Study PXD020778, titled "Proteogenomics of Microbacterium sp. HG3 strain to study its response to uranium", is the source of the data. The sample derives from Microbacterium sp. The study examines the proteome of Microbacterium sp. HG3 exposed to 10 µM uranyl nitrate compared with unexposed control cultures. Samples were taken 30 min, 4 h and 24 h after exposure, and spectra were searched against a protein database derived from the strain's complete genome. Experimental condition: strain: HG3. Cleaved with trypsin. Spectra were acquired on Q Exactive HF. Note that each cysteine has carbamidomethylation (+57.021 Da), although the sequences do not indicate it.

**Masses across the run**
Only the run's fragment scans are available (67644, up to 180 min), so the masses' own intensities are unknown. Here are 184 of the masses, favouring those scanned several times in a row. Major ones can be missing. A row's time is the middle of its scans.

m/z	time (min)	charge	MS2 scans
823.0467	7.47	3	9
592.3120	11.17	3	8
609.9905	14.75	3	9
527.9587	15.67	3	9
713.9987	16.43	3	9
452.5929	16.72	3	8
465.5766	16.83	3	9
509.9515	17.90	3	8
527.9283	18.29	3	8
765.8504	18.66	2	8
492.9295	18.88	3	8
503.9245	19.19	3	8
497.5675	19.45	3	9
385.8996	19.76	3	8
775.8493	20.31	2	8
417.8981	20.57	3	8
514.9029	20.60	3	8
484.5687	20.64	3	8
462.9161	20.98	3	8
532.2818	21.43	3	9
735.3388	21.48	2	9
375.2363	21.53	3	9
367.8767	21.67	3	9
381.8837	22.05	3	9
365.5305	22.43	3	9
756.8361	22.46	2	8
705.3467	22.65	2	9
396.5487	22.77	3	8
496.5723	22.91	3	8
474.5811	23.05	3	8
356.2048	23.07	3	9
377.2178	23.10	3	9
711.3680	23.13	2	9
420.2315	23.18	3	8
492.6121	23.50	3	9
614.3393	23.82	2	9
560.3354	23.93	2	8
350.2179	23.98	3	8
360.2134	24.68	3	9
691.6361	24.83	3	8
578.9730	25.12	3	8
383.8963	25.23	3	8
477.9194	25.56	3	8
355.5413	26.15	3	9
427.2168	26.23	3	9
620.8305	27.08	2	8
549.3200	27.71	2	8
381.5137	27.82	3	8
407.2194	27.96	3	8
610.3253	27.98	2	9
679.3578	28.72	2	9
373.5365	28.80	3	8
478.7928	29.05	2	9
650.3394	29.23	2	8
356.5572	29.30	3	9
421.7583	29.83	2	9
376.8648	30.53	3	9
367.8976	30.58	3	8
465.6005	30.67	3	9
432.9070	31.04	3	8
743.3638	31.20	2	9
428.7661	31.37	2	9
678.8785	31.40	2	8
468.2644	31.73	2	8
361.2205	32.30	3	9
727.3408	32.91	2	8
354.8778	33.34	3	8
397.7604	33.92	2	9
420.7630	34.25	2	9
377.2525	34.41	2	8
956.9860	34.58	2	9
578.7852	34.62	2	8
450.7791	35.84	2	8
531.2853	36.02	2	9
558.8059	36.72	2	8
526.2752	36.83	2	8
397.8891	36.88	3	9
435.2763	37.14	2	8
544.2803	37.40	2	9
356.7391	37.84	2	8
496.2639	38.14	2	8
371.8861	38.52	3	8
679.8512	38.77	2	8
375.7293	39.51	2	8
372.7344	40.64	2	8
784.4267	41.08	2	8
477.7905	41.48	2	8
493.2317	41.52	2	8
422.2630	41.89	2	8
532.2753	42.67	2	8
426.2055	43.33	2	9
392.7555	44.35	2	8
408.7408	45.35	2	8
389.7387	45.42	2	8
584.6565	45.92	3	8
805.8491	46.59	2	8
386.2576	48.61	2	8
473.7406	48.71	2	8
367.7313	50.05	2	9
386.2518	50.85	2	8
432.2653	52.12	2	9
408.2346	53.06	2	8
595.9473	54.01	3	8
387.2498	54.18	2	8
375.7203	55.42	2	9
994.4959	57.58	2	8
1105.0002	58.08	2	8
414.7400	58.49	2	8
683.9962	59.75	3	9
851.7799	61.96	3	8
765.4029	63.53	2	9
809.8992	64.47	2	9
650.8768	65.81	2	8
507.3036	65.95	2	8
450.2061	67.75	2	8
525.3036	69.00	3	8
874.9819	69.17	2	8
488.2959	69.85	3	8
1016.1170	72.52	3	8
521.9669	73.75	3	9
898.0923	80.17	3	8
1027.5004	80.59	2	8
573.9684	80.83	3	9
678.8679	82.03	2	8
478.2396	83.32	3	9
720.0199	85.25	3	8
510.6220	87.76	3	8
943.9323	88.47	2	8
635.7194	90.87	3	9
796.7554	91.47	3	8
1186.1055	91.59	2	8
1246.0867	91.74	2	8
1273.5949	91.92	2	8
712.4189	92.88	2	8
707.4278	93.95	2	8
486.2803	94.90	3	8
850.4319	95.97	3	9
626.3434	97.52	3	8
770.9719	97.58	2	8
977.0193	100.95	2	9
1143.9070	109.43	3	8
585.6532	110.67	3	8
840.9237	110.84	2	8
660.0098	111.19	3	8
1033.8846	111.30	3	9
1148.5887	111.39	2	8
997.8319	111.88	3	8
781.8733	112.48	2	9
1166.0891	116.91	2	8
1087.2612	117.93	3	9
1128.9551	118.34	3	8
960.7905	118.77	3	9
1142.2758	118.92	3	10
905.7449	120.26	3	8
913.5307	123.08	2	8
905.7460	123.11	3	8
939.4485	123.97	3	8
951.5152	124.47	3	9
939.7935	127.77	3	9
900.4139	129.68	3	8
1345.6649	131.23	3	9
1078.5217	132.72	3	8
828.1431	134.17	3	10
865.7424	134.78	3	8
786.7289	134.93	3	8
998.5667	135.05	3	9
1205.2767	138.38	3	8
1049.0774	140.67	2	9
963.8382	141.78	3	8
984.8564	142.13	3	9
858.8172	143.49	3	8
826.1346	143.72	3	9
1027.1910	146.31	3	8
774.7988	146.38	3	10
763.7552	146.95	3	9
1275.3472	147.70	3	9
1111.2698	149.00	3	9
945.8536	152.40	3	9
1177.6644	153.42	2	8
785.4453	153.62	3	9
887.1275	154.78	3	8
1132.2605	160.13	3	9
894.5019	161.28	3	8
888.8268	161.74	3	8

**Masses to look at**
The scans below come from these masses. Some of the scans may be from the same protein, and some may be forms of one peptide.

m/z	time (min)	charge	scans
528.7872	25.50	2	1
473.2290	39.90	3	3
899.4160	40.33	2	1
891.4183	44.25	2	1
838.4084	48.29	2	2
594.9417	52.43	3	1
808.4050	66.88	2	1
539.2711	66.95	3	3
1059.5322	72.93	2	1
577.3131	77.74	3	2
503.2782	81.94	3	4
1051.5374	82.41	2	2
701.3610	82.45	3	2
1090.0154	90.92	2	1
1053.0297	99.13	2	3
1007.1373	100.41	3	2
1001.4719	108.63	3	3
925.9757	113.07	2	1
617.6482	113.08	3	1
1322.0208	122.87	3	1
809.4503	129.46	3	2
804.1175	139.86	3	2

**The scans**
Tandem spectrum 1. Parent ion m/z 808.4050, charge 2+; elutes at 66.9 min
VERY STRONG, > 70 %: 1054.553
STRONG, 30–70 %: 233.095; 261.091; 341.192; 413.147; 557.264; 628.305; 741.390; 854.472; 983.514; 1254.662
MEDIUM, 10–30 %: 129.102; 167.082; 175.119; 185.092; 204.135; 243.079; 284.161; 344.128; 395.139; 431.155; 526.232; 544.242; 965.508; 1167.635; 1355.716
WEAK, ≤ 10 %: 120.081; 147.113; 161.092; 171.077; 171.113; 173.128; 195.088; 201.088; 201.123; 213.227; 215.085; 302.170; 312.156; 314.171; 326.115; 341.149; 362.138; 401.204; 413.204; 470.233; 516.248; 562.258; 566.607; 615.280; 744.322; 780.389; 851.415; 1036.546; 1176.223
Peptide candidates:
* EMTSLAELLASEHGK (99%)
Source protein: methylmalonate-semialdehyde dehydrogenase (CoA acylating) (F6W70_01650, A0AAD3ZZ49, Microbacterium maritypicum)
Peak annotations: {"y1-18": 129.102, "y1": 147.113, "internal SL-28": 173.128, "internal HG": 195.088, "internal AE": 201.088, "internal SL": 201.123, "y2": 204.135, "a2": 233.095, "b2-18": 243.079, "b2": 261.091, "internal TSL-18": 284.161, "internal TSL": 302.170, "internal LAE": 314.171, "y3": 341.192, "b3-18": 344.128, "b3": 362.138, "internal SLAE": 401.204, "b4-18": 431.155, "y4": 470.233, "b5-18": 544.242, "y5": 557.264, "b5": 562.258, "b6-18": 615.280, "y6": 628.305, "y7": 741.390, "b7-18": 744.322, "y8": 854.472, "y9-18": 965.508, "y9": 983.514, "y10-18": 1036.546, "y10": 1054.553, "y11": 1167.635, "y12": 1254.662, "y13": 1355.716}

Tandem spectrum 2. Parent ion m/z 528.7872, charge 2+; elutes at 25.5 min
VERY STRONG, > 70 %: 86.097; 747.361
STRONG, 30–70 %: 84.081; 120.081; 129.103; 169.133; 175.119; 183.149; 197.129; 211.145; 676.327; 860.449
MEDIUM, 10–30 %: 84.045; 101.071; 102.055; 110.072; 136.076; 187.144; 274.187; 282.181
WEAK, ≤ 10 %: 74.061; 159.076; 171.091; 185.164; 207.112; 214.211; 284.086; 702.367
Peptide candidates:
* VPLASADEVR (99%)
Source protein: methylmalonate-semialdehyde dehydrogenase (CoA acylating) (F6W70_01650, A0AAD3ZZ49, Microbacterium maritypicum)
Peak annotations: {"imm(E-18)": 84.045, "imm(L/I)": 86.097, "imm(E)": 102.055, "internal AS": 159.076, "a2": 169.133, "y1": 175.119, "internal PL-28": 183.149, "b2": 197.129, "internal PL": 211.145, "y2": 274.187, "internal PLA": 282.181, "y6": 676.327, "y7": 747.361, "y8": 860.449}

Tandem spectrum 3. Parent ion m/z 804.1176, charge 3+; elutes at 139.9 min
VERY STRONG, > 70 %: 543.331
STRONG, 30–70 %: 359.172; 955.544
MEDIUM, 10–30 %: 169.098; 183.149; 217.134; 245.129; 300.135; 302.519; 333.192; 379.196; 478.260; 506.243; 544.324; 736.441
Peptide candidates:
* QPLGVVAAITPFNFPAMIPLWK (60%)
* something unlisted (40%)
Source protein: methylmalonate-semialdehyde dehydrogenase (CoA acylating) (F6W70_01650, A0AAD3ZZ49, Microbacterium maritypicum), if the peptide is right
Peak annotations: {"internal PA": 169.098, "internal PF-28": 217.134, "internal PF": 245.129, "internal PAM": 300.135, "y2": 333.192, "internal PFN": 359.172, "b4-17": 379.196, "b5-17": 478.260, "internal PFNF": 506.243, "y4": 543.331, "b8": 736.441, "y8": 955.544}

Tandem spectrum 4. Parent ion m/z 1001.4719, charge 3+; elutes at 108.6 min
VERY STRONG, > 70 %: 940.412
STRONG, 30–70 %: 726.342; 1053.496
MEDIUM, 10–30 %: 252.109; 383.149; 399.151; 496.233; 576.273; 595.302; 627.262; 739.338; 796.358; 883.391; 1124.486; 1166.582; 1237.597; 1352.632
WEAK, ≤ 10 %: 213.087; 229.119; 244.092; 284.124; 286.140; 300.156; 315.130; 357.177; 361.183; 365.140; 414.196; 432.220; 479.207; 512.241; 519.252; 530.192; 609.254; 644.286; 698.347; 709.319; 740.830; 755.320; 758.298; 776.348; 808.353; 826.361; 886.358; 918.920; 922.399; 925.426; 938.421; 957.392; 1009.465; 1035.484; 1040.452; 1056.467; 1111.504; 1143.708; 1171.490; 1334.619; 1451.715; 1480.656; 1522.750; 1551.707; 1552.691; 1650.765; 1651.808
Peptide candidates:
* NHMIVMPDADLDQAVDALIGSGYGSAGER (99%)
Source protein: methylmalonate-semialdehyde dehydrogenase (CoA acylating) (F6W70_01650, A0AAD3ZZ49, Microbacterium maritypicum)
Peak annotations: {"internal PD": 213.087, "internal DL": 229.119, "internal DQ": 244.092, "b2": 252.109, "internal PDA": 284.124, "internal AVD": 286.140, "internal ADL": 300.156, "internal DQA": 315.130, "internal LDQ": 357.177, "y3": 361.183, "b3-18": 365.140, "b3": 383.149, "internal PDAD": 399.151, "internal DQAV": 414.196, "y4": 432.220, "b4-17": 479.207, "b4": 496.233, "y5": 519.252, "y6": 576.273, "b5": 595.302, "internal PDADLD": 627.262, "a6": 698.347, "b6-17": 709.319, "b6": 726.342, "y7": 739.338, "b13^2": 740.830, "b14^2": 776.348, "y8": 796.358, "y9": 883.391, "b17^2": 918.920, "y10-18": 922.399, "b8": 938.421, "y10": 940.412, "b9": 1009.465, "y11-18": 1035.484, "y11": 1053.496, "b10": 1124.486, "y12": 1166.582, "y14": 1352.632, "y15": 1451.715, "b13": 1480.656, "y16": 1522.750, "b14": 1551.707, "b15": 1650.765}

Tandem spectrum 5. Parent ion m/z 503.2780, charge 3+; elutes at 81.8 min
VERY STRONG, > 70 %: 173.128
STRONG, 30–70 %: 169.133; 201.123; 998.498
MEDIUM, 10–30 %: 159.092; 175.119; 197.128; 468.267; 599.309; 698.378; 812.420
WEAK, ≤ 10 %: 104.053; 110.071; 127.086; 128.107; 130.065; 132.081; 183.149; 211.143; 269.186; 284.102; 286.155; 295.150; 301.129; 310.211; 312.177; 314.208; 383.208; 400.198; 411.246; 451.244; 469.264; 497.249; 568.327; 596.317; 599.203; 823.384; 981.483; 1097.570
Peptide candidates:
* SLLPVWNVMGVHR (99%)
Source protein: Chlorite dismutase family protein (NMQ05_16305, A0ACD4B4R4, Microbacterium maritypicum)
Peak annotations: {"imm(M)": 104.053, "imm(H)": 110.071, "imm(W)": 159.092, "internal PV-28": 169.133, "a2": 173.128, "y1": 175.119, "internal LP-28": 183.149, "internal PV": 197.128, "b2": 201.123, "internal LP": 211.143, "internal VW": 286.155, "y2-17": 295.150, "internal WN": 301.129, "internal LPV": 310.211, "y2": 312.177, "b3": 314.208, "internal PVW": 383.208, "internal VWN": 400.198, "y3": 411.246, "y4-17": 451.244, "y4": 468.267, "internal PVWN": 497.249, "internal PVWNV": 596.317, "y5": 599.309, "y6": 698.378, "y7": 812.420, "y8": 998.498}

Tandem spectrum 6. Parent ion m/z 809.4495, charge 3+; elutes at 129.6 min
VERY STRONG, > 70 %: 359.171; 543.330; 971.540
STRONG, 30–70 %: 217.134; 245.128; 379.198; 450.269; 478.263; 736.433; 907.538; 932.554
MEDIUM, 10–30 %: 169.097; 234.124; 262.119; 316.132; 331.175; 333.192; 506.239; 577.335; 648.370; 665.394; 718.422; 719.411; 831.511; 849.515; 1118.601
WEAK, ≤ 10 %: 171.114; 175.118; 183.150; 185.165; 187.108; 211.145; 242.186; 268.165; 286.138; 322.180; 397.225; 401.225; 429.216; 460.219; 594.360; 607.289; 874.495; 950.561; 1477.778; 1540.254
Peptide candidates:
* QPLGVVAAITPFNFPAM(+15.99)IPLWK (90%)
Source protein: methylmalonate-semialdehyde dehydrogenase (CoA acylating) (F6W70_01650, A0AAD3ZZ49, Microbacterium maritypicum)
Peak annotations: {"internal PA": 169.097, "internal LG": 171.114, "internal PL-28": 183.150, "internal PL": 211.145, "internal PF-28": 217.134, "internal FN-28": 234.124, "internal PF": 245.128, "internal FN": 262.119, "internal PLG": 268.165, "internal PAM(+15.99)": 316.132, "b3-17": 322.180, "y2": 333.192, "internal PFN": 359.171, "b4-17": 379.198, "internal PLW": 397.225, "internal PAM(+15.99)I": 429.216, "internal TPFN": 460.219, "b5-17": 478.263, "internal PFNF": 506.239, "y4": 543.330, "b6-17": 577.335, "b6": 594.360, "b7-17": 648.370, "b7": 665.394, "b8-18": 718.422, "b8-17": 719.411, "b8": 736.433, "b9-18": 831.511, "b9": 849.515, "y7": 874.495, "y8-64": 907.538, "b10-18": 932.554, "b10": 950.561, "y8": 971.540, "y9": 1118.601}

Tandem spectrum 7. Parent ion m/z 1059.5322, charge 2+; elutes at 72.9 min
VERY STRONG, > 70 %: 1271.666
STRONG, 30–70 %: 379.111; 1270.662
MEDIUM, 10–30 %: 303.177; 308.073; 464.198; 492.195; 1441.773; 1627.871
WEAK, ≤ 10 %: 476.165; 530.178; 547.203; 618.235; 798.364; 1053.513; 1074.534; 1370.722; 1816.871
Peptide candidates:
* CM(+15.99)AISVAVPVGQETADALAAK (90%)
Source protein: methylmalonate-semialdehyde dehydrogenase (CoA acylating) (F6W70_01650, A0AAD3ZZ49, Microbacterium maritypicum)
Peak annotations: {"b2": 308.073, "b3": 379.111, "a4": 464.198, "b4": 492.195, "y11": 1074.534, "y13": 1270.662}

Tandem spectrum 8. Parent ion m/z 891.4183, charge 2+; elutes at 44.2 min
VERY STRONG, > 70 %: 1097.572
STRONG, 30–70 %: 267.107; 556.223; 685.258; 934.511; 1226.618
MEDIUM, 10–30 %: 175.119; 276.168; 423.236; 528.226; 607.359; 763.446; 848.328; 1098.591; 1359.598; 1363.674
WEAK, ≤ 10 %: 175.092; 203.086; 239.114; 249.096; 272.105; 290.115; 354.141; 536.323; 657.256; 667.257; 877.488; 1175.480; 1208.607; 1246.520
Peptide candidates:
* MASEHEYGNGVAIFTR (99%)
Source protein: methylmalonate-semialdehyde dehydrogenase (CoA acylating) (F6W70_01650, A0AAD3ZZ49, Microbacterium maritypicum)
Peak annotations: {"a2": 175.092, "y1": 175.119, "b2": 203.086, "internal EH-28": 239.114, "internal EH-18": 249.096, "internal EH": 267.107, "b3-18": 272.105, "y2": 276.168, "b3": 290.115, "internal SEH": 354.141, "y3": 423.236, "a5": 528.226, "y4": 536.323, "b5": 556.223, "y5": 607.359, "b6-18": 667.257, "b6": 685.258, "y7": 763.446, "b7": 848.328, "y8": 877.488, "y9": 934.511, "y10": 1097.572, "b11": 1175.480, "y11-18": 1208.607, "y11": 1226.618, "b12": 1246.520, "b13": 1359.598, "y12": 1363.674}

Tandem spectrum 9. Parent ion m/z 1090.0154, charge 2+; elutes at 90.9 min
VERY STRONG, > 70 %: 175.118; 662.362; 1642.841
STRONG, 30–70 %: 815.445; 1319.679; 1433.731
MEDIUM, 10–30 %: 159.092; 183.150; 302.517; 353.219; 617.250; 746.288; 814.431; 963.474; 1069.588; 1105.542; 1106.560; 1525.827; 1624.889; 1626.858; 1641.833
Peptide candidates:
* SEERDENPSGFTLWAVWR (60%)
* something unlisted (40%)
Source protein: Chlorite dismutase family protein (NMQ05_16305, A0ACD4B4R4, Microbacterium maritypicum), if the peptide is right
Peak annotations: {"imm(W)": 159.092, "y1": 175.118, "b5": 617.250, "b6": 746.288, "y11": 1319.679, "y12": 1433.731}

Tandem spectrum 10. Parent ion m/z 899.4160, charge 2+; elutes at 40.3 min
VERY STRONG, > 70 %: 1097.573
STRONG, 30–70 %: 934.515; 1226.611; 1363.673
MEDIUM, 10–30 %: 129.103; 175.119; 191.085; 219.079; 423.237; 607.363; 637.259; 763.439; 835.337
Against scan 8, this peptide measures about 16.00 Da heavier. Shared peaks include that scan's y1, y3, y5, y7, y9, y10, y11 and y12. Shifted by that mass: that scan's b2 to 219.079.
Peptide candidates:
* M(+15.99)ASEHEYGNGVAIFTR (99%)
Source protein: methylmalonate-semialdehyde dehydrogenase (CoA acylating) (F6W70_01650, A0AAD3ZZ49, Microbacterium maritypicum)
Peak annotations: {"y1": 175.119, "a2": 191.085, "b2": 219.079, "y3": 423.237, "y5": 607.363, "b6-64": 637.259, "y7": 763.439, "y9": 934.515, "y10": 1097.573, "y11": 1226.611, "y12": 1363.673}

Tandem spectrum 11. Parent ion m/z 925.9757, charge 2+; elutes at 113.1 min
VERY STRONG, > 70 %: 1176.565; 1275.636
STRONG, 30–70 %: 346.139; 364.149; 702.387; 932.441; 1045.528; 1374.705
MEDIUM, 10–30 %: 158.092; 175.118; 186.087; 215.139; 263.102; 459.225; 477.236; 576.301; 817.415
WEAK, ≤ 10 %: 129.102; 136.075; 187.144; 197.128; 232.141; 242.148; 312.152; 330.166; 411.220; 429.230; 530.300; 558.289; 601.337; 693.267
Peptide candidates:
* FDTLVVMIDDTAGQLGR (90%)
Peak annotations: {"y1-17": 158.092, "y1": 175.118, "internal GQ": 186.087, "internal TL-28": 187.144, "internal TL-18": 197.128, "internal TL": 215.139, "y2": 232.141, "internal QL": 242.148, "b2": 263.102, "internal DTL-18": 312.152, "internal DTL": 330.166, "b3-18": 346.139, "b3": 364.149, "internal DTLV": 429.230, "b4-18": 459.225, "b4": 477.236, "y5": 530.300, "b5-18": 558.289, "b5": 576.301, "y6": 601.337, "y7": 702.387, "y8": 817.415, "y9": 932.441, "y10": 1045.528, "y11": 1176.565, "y12": 1275.636, "y13": 1374.705}

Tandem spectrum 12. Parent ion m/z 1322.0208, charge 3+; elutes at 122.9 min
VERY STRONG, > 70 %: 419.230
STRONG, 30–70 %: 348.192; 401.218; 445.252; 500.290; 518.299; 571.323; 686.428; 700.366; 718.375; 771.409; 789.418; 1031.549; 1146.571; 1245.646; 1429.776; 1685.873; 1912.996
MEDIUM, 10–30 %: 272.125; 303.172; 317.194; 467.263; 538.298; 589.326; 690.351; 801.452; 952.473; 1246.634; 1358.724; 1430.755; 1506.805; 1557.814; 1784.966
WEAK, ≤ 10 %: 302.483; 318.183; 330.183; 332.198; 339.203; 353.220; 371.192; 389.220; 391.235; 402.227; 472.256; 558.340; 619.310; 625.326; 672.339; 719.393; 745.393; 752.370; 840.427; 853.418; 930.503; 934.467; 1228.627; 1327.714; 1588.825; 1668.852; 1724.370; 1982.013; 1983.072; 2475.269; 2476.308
Peptide candidates:
* SLFAVAEAYPQLQASTNFLQVQQALVDTEDKIQAAR (99%)
Peak annotations: {"internal AEA": 272.125, "y3": 317.194, "internal FAV": 318.183, "b3-18": 330.183, "internal LFA": 332.198, "internal PQL": 339.203, "b3": 348.192, "internal AVAE": 371.192, "internal FLQ": 389.220, "a4": 391.235, "b4-18": 401.218, "b4": 419.230, "y4": 445.252, "internal PQLQ": 467.263, "b5-18": 500.290, "b5": 518.299, "internal PQLQA": 538.298, "y5": 558.340, "b6-18": 571.323, "b6": 589.326, "internal PQLQAS": 625.326, "y6": 686.428, "b7-18": 700.366, "b7": 718.375, "b8-18": 771.409, "b8": 789.418, "y7": 801.452, "y8": 930.503, "b9-18": 934.467, "b9": 952.473, "y9": 1031.549, "y10": 1146.571, "y11-17": 1228.627, "y11": 1245.646, "y12": 1358.724, "y13": 1429.776, "y27^2": 1506.805, "y14": 1557.814, "y15-17": 1668.852, "y15": 1685.873, "y16": 1784.966, "y17": 1912.996, "y22": 2475.269}

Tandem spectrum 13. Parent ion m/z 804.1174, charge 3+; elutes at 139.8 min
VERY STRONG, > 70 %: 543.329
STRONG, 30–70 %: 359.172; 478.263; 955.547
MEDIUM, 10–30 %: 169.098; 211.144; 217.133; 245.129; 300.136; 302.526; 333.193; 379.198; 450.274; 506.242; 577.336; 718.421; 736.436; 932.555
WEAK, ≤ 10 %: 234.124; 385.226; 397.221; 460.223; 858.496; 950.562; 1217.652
Relative to scan 6, the neutral mass is about 16.00 Da lighter. The peaks in common include that scan's b8, b10, y2 and y4. Shifted by that mass: that scan's y7 to 858.496, y8 to 955.547.
Peptide candidates:
* QPLGVVAAITPFNFPAMIPLWK (90%)
Source protein: methylmalonate-semialdehyde dehydrogenase (CoA acylating) (F6W70_01650, A0AAD3ZZ49, Microbacterium maritypicum)
Peak annotations: {"internal PA": 169.098, "internal PL": 211.144, "internal PF-28": 217.133, "internal PF": 245.129, "internal PAM": 300.136, "y2": 333.193, "internal PFN": 359.172, "b4-17": 379.198, "internal PLW": 397.221, "internal TPFN": 460.223, "b5-17": 478.263, "internal PFNF": 506.242, "y4": 543.329, "b6-17": 577.336, "b8-18": 718.421, "b8": 736.436, "y7": 858.496, "b10-18": 932.555, "b10": 950.562, "y8": 955.547}

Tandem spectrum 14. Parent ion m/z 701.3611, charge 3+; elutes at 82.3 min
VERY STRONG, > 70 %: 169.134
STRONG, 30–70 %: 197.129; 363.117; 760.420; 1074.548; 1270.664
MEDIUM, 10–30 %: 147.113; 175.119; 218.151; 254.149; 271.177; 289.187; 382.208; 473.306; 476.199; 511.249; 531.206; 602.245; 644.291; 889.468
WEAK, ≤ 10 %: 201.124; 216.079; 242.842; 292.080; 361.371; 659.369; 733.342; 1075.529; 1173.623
Against scan 7, the neutral mass is about 15.99 Da lighter. The peaks in common include that scan's y11 and y13. Shifted by that mass: scan 7's b2 to 292.080, b3 to 363.117, b4 to 476.199.
Peptide candidates:
* CMAISVAVPVGQETADALAAK (99%)
Source protein: methylmalonate-semialdehyde dehydrogenase (CoA acylating) (F6W70_01650, A0AAD3ZZ49, Microbacterium maritypicum)
Peak annotations: {"y1": 147.113, "internal VP-28": 169.134, "internal VP": 197.129, "y2-17": 201.124, "y2": 218.151, "internal PVG": 254.149, "y3-18": 271.177, "y3": 289.187, "b2": 292.080, "b3": 363.117, "internal PVGQ": 382.208, "y5": 473.306, "b4": 476.199, "internal PVGQE": 511.249, "b6-18": 644.291, "y7": 659.369, "b7": 733.342, "y8": 760.420, "y9": 889.468, "y11": 1074.548, "y12": 1173.623, "y13": 1270.664}

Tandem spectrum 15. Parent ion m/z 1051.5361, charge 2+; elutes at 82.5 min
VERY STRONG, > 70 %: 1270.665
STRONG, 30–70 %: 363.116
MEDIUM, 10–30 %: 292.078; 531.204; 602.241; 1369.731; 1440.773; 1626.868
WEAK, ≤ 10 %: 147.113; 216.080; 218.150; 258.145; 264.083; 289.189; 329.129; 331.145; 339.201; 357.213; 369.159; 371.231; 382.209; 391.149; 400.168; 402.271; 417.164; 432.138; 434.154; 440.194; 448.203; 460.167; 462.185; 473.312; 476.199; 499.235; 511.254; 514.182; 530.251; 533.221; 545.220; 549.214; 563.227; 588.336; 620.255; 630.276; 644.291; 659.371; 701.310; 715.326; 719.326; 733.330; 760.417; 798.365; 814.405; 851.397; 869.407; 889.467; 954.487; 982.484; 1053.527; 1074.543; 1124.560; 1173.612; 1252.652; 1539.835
The same neutral mass as scan 14, in a different charge state and at about the same time. Shared peaks include that scan's y3, y5, y7, y8, y9, y11, y12 and y13.
Peptide candidates:
* CMAISVAVPVGQETADALAAK (99%)
Source protein: methylmalonate-semialdehyde dehydrogenase (CoA acylating) (F6W70_01650, A0AAD3ZZ49, Microbacterium maritypicum)
Peak annotations: {"y1": 147.113, "y2": 218.150, "internal SVA": 258.145, "a2": 264.083, "y3": 289.189, "b2": 292.078, "internal SVAV": 357.213, "b3": 363.116, "internal AISV": 371.231, "internal PVGQ": 382.209, "y4": 402.271, "internal ETAD": 417.164, "a4": 448.203, "y5": 473.312, "b4": 476.199, "internal PVGQE": 511.254, "b5-18": 545.220, "b5": 563.227, "y6": 588.336, "b6-18": 644.291, "y7": 659.371, "b7-18": 715.326, "b7": 733.330, "y8": 760.417, "y9": 889.467, "y11": 1074.543, "y12": 1173.612, "y13-18": 1252.652, "y13": 1270.665, "y14": 1369.731, "y15": 1440.773, "y16": 1539.835, "y17": 1626.868}

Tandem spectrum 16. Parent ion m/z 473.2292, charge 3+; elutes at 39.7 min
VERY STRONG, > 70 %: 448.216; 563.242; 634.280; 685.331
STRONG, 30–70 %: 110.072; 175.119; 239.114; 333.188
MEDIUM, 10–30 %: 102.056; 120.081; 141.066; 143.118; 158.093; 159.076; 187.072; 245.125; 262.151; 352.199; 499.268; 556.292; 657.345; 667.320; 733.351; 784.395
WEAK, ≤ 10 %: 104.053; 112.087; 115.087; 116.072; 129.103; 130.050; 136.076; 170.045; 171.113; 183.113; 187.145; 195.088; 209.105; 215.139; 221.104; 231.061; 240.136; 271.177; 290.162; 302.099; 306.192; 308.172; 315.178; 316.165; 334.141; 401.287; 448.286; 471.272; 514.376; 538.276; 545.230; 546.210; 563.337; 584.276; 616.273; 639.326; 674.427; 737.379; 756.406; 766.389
Peptide candidates:
* HTIFGEVADDASR (99%)
Peak annotations: {"imm(E)": 102.056, "imm(H)": 110.072, "imm(R-17)": 112.087, "imm(F)": 120.081, "internal AS-18": 141.066, "internal VA-28": 143.118, "y1-17": 158.093, "internal AS": 159.076, "internal VA": 171.113, "y1": 175.119, "internal GE": 187.072, "internal TI-28": 187.145, "internal TI": 215.139, "b2-18": 221.104, "internal DD": 231.061, "b2": 239.114, "y2-17": 245.125, "y2": 262.151, "internal ADD": 302.099, "y3-18": 315.178, "y3-17": 316.165, "y3": 333.188, "internal FGE": 334.141, "b3": 352.199, "y4": 448.216, "a4": 471.272, "b4": 499.268, "b5-18": 538.276, "y5-18": 545.230, "b5": 556.292, "y5": 563.242, "y6-18": 616.273, "y6": 634.280, "b6-18": 667.320, "b6": 685.331, "y7": 733.351, "a7": 756.406, "b7-18": 766.389, "b7": 784.395}

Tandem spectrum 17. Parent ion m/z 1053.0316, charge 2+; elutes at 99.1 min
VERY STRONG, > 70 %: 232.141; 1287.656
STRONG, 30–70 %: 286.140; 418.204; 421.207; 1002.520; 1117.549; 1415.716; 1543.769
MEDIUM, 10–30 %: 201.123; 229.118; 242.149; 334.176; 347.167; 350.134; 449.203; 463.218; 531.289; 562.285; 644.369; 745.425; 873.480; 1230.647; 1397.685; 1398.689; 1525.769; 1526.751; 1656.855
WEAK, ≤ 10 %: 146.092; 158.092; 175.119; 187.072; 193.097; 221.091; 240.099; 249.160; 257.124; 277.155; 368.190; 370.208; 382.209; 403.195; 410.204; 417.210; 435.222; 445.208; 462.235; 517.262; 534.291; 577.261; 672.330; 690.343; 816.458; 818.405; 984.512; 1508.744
Peptide candidates:
* VEGYIQQGIDEGATLLADGR (99%)
Source protein: methylmalonate-semialdehyde dehydrogenase (CoA acylating) (F6W70_01650, A0AAD3ZZ49, Microbacterium maritypicum)
Peak annotations: {"y1-17": 158.092, "y1": 175.119, "internal EG": 187.072, "internal GY-28": 193.097, "a2": 201.123, "internal GY": 221.091, "b2": 229.118, "y2": 232.141, "internal IQ": 242.149, "internal YI-28": 249.160, "internal QQ": 257.124, "internal YI": 277.155, "b3": 286.140, "internal GYI": 334.176, "y3": 347.167, "internal EGY": 350.134, "internal IQQ": 370.208, "y4": 418.204, "a4": 421.207, "b4": 449.203, "internal GYIQ": 462.235, "internal EGYI": 463.218, "y5": 531.289, "a5": 534.291, "b5": 562.285, "y6": 644.369, "b6-18": 672.330, "b6": 690.343, "y7": 745.425, "y8": 816.458, "b7": 818.405, "y9": 873.480, "y10-18": 984.512, "y10": 1002.520, "y11": 1117.549, "y13": 1287.656, "y14-17": 1398.689, "y14": 1415.716, "y15-18": 1525.769, "y15-17": 1526.751, "y15": 1543.769, "y16": 1656.855}

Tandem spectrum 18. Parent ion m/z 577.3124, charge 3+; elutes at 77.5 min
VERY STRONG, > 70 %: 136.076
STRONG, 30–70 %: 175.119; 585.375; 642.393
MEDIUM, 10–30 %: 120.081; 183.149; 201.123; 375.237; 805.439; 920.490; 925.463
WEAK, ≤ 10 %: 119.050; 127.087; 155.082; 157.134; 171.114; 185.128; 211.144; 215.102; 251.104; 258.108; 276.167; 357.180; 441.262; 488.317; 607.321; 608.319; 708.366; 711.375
Peptide candidates:
* VGPSLAADVDYGPLVTR (90%)
Source protein: methylmalonate-semialdehyde dehydrogenase (CoA acylating) (F6W70_01650, A0AAD3ZZ49, Microbacterium maritypicum)
Peak annotations: {"internal GP-28": 127.087, "imm(Y)": 136.076, "internal GP": 155.082, "internal LA-28": 157.134, "y1": 175.119, "internal PL-28": 183.149, "internal LA": 185.128, "internal SL": 201.123, "internal PL": 211.144, "internal DV": 215.102, "internal AAD": 258.108, "y2": 276.167, "internal AADV": 357.180, "y3": 375.237, "y4": 488.317, "y5": 585.375, "y6": 642.393, "b8": 711.375, "y8": 920.490, "b10": 925.463}

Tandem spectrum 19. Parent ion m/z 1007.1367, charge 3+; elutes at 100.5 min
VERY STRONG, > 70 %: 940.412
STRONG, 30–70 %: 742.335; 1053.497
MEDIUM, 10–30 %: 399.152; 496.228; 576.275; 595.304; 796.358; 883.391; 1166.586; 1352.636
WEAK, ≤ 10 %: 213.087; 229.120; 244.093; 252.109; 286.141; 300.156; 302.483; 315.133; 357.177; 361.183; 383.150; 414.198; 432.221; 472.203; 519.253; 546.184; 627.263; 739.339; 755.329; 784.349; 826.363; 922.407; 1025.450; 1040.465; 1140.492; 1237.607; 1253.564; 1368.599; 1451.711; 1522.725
Peptide candidates:
* NHMIVM(+15.99)PDADLDQAVDALIGSGYGSAGER as its M+1 isotope (99%)
Source protein: methylmalonate-semialdehyde dehydrogenase (CoA acylating) (F6W70_01650, A0AAD3ZZ49, Microbacterium maritypicum)
Peak annotations: {"internal PD": 213.087, "internal DL": 229.120, "internal DQ": 244.093, "b2": 252.109, "internal AVD": 286.141, "internal ADL": 300.156, "internal DQA": 315.133, "internal LDQ": 357.177, "y3": 361.183, "b3": 383.150, "internal PDAD": 399.152, "internal DQAV": 414.198, "y4": 432.221, "internal DLDQ": 472.203, "b4": 496.228, "y5": 519.253, "y6": 576.275, "b5": 595.304, "internal PDADLD": 627.263, "y7": 739.339, "b6": 742.335, "b14^2": 784.349, "y8": 796.358, "y9": 883.391, "y10-18": 922.407, "y10": 940.412, "b9": 1025.450, "y11": 1053.497, "b10": 1140.492, "y12": 1166.586, "y13": 1237.607, "b11": 1253.564, "y14": 1352.636, "b12": 1368.599, "y15": 1451.711}

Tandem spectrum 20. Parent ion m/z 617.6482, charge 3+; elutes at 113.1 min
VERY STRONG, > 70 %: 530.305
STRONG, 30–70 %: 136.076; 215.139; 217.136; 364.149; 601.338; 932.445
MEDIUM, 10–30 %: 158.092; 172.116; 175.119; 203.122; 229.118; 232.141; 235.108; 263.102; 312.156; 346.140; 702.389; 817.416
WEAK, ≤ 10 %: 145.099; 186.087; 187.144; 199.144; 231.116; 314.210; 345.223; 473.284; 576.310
The same neutral mass as scan 11, at another charge and at about the same time. Recurring here: scan 11's b5, y1, y2, y5, y6, y7, y8 and y9.
Peptide candidates:
* FDTLVVMIDDTAGQLGR (99%)
Peak annotations: {"y1-17": 158.092, "y1": 175.119, "internal GQ": 186.087, "internal TL-28": 187.144, "internal VV": 199.144, "internal VM-28": 203.122, "internal TL": 215.139, "internal ID": 229.118, "internal VM": 231.116, "y2": 232.141, "a2": 235.108, "b2": 263.102, "internal TLV": 314.210, "y3": 345.223, "b3-18": 346.140, "b3": 364.149, "y4": 473.284, "y5": 530.305, "b5": 576.310, "y6": 601.338, "y7": 702.389, "y8": 817.416, "y9": 932.445}

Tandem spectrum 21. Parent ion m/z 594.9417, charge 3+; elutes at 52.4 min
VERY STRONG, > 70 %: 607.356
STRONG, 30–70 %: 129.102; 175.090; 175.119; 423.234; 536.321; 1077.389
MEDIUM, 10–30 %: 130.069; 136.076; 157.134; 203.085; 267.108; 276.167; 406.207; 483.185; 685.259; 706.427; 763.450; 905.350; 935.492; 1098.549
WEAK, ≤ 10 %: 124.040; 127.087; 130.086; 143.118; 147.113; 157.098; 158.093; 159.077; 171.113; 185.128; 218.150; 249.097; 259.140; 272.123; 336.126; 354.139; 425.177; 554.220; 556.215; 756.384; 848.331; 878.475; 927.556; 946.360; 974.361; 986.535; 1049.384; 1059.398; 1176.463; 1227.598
Compared with scan 8, the neutral mass is about 0.98 Da heavier. The peaks in common include scan 8's b6, b7, y1, y2, y3, y4, y5 and y7. Moved by the same mass: that scan's b11 to 1176.463, y8 to 878.475, y9 to 935.492, y10 to 1098.549, y11 to 1227.598.
Peptide candidates:
* MASEHEYGN(+0.98)GVAIFTR (99%)
Source protein: methylmalonate-semialdehyde dehydrogenase (CoA acylating) (F6W70_01650, A0AAD3ZZ49, Microbacterium maritypicum)
Peak annotations: {"internal GV-28": 129.102, "imm(Y)": 136.076, "internal VA-28": 143.118, "internal GV": 157.098, "internal AI-28": 157.134, "y1-17": 158.093, "internal AS": 159.077, "internal VA": 171.113, "a2": 175.090, "y1": 175.119, "internal AI": 185.128, "b2": 203.085, "internal EH-18": 249.097, "y2-17": 259.140, "internal EH": 267.108, "internal N(+0.98)GV": 272.123, "y2": 276.167, "internal SEH": 354.139, "y3-17": 406.207, "y3": 423.234, "internal ASEH": 425.177, "internal SEHE": 483.185, "y4": 536.321, "b5": 556.215, "y5": 607.356, "b6": 685.259, "y6": 706.427, "y7": 763.450, "b7": 848.331, "y8": 878.475, "b8": 905.350, "y9": 935.492, "b10-18": 1059.398, "b10": 1077.389, "y10": 1098.549, "b11": 1176.463, "y11": 1227.598}

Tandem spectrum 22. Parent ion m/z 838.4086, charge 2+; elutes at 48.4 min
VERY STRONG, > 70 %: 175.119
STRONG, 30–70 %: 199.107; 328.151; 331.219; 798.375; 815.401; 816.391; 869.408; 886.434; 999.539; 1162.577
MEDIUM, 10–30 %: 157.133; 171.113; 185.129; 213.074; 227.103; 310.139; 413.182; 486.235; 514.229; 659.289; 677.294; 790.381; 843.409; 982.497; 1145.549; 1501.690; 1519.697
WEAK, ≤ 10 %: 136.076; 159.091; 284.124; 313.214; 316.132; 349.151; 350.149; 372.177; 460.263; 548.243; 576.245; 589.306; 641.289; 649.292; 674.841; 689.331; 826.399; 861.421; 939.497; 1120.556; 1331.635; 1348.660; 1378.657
Peptide candidates:
* TPEWYLAPEEERR (99%)
Source protein: Chlorite dismutase family protein (NMQ05_16305, A0ACD4B4R4, Microbacterium maritypicum)
Peak annotations: {"imm(Y)": 136.076, "internal LA-28": 157.133, "imm(W)": 159.091, "a2": 171.113, "y1": 175.119, "internal LA": 185.129, "b2": 199.107, "internal PE": 227.103, "b3-18": 310.139, "internal EW": 316.132, "b3": 328.151, "y2": 331.219, "internal WY": 350.149, "internal PEW": 413.182, "y3": 460.263, "a4": 486.235, "b4": 514.229, "internal PEWY": 576.245, "y4": 589.306, "internal PEEER": 641.289, "b5-18": 659.289, "y10^2": 674.841, "b5": 677.294, "internal PEWYL": 689.331, "b6": 790.381, "y6-17": 798.375, "y6": 815.401, "b7-18": 843.409, "b7": 861.421, "y7-17": 869.408, "y7": 886.434, "y8-17": 982.497, "y8": 999.539, "y9-17": 1145.549, "y9": 1162.577, "y10-17": 1331.635, "y10": 1348.660, "b12": 1501.690}

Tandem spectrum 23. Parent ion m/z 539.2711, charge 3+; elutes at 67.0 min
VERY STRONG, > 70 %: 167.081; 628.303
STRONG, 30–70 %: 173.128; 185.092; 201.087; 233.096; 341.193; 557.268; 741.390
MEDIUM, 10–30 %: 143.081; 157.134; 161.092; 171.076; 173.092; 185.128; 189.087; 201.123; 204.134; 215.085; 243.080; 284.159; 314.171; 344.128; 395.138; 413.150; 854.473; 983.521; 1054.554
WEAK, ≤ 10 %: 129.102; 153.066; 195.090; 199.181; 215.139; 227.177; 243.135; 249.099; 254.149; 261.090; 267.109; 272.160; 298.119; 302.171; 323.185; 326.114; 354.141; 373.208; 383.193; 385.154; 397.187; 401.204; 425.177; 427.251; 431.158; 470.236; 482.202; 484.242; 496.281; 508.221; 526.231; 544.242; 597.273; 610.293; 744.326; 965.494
Same neutral mass as scan 1, in a different charge state and at about the same time. The peaks in common include that scan's y3, y4, y5, y6, y7, y8, y9 and y10.
Peptide candidates:
* EMTSLAELLASEHGK (99%)
Source protein: methylmalonate-semialdehyde dehydrogenase (CoA acylating) (F6W70_01650, A0AAD3ZZ49, Microbacterium maritypicum)
Peak annotations: {"y1-18": 129.102, "y2": 204.134, "a2": 233.096, "b2-18": 243.080, "internal SLA-18": 254.149, "b2": 261.090, "internal SLA": 272.160, "internal TSL-18": 284.159, "internal TSL": 302.171, "internal LAE": 314.171, "y3-18": 323.185, "y3": 341.193, "b3-18": 344.128, "internal SEH": 354.141, "internal TSLA": 373.208, "internal SLAE": 401.204, "internal ASEH": 425.177, "b4-18": 431.158, "y4": 470.236, "b5-18": 544.242, "y5": 557.268, "y6-18": 610.293, "y6": 628.303, "y7": 741.390, "b7-18": 744.326, "y8": 854.473, "y9": 983.521, "y10": 1054.554}

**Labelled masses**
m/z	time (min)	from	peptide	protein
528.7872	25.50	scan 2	VPLASADEVR	methylmalonate-semialdehyde dehydrogenase (CoA acylating) (A0AAD3ZZ49)
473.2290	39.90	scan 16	HTIFGEVADDASR	-
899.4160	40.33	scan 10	M(+15.99)ASEHEYGNGVAIFTR	methylmalonate-semialdehyde dehydrogenase (CoA acylating) (A0AAD3ZZ49)
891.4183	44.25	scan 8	MASEHEYGNGVAIFTR	methylmalonate-semialdehyde dehydrogenase (CoA acylating) (A0AAD3ZZ49)
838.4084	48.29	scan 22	TPEWYLAPEEERR	Chlorite dismutase family protein (A0ACD4B4R4)
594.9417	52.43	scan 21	MASEHEYGN(+0.98)GVAIFTR	methylmalonate-semialdehyde dehydrogenase (CoA acylating) (A0AAD3ZZ49)
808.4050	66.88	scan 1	EMTSLAELLASEHGK	methylmalonate-semialdehyde dehydrogenase (CoA acylating) (A0AAD3ZZ49)
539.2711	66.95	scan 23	EMTSLAELLASEHGK	methylmalonate-semialdehyde dehydrogenase (CoA acylating) (A0AAD3ZZ49)
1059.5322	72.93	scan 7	CM(+15.99)AISVAVPVGQETADALAAK	methylmalonate-semialdehyde dehydrogenase (CoA acylating) (A0AAD3ZZ49)
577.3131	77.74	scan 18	VGPSLAADVDYGPLVTR	methylmalonate-semialdehyde dehydrogenase (CoA acylating) (A0AAD3ZZ49)
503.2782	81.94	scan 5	SLLPVWNVMGVHR	Chlorite dismutase family protein (A0ACD4B4R4)
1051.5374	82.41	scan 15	CMAISVAVPVGQETADALAAK	methylmalonate-semialdehyde dehydrogenase (CoA acylating) (A0AAD3ZZ49)
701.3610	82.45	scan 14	CMAISVAVPVGQETADALAAK	methylmalonate-semialdehyde dehydrogenase (CoA acylating) (A0AAD3ZZ49)
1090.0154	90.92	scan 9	SEERDENPSGFTLWAVWR (uncertain)	Chlorite dismutase family protein (A0ACD4B4R4), if the peptide is right
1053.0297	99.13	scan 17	VEGYIQQGIDEGATLLADGR	methylmalonate-semialdehyde dehydrogenase (CoA acylating) (A0AAD3ZZ49)
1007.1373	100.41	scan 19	NHMIVM(+15.99)PDADLDQAVDALIGSGYGSAGER as its M+1 isotope	methylmalonate-semialdehyde dehydrogenase (CoA acylating) (A0AAD3ZZ49)
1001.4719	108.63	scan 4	NHMIVMPDADLDQAVDALIGSGYGSAGER	methylmalonate-semialdehyde dehydrogenase (CoA acylating) (A0AAD3ZZ49)
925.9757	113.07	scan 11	FDTLVVMIDDTAGQLGR	-
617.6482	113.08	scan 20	FDTLVVMIDDTAGQLGR	-
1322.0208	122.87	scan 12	SLFAVAEAYPQLQASTNFLQVQQALVDTEDKIQAAR	-
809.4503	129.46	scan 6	QPLGVVAAITPFNFPAM(+15.99)IPLWK	methylmalonate-semialdehyde dehydrogenase (CoA acylating) (A0AAD3ZZ49)
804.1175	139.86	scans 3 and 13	QPLGVVAAITPFNFPAMIPLWK	methylmalonate-semialdehyde dehydrogenase (CoA acylating) (A0AAD3ZZ49)

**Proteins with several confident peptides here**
- Scans 1, 2, 4, 6, 7, 8, 10, 13, 14, 15, 17, 18, 19, 21 and 23: 8 peptides of methylmalonate-semialdehyde dehydrogenase (CoA acylating) (F6W70_01650, A0AAD3ZZ49, Microbacterium maritypicum). These scans cover residues 36-45, 80-94, 139-160, 253-302, 312-328, 334-353 and 404-419 of its 500 residues. Scan 3 may belong here too.
- Scans 5 and 22: 2 peptides of Chlorite dismutase family protein (NMQ05_16305, A0ACD4B4R4, Microbacterium maritypicum). These scans cover residues 91-103 and 133-145 of its 226 residues. Scan 9 may belong here too.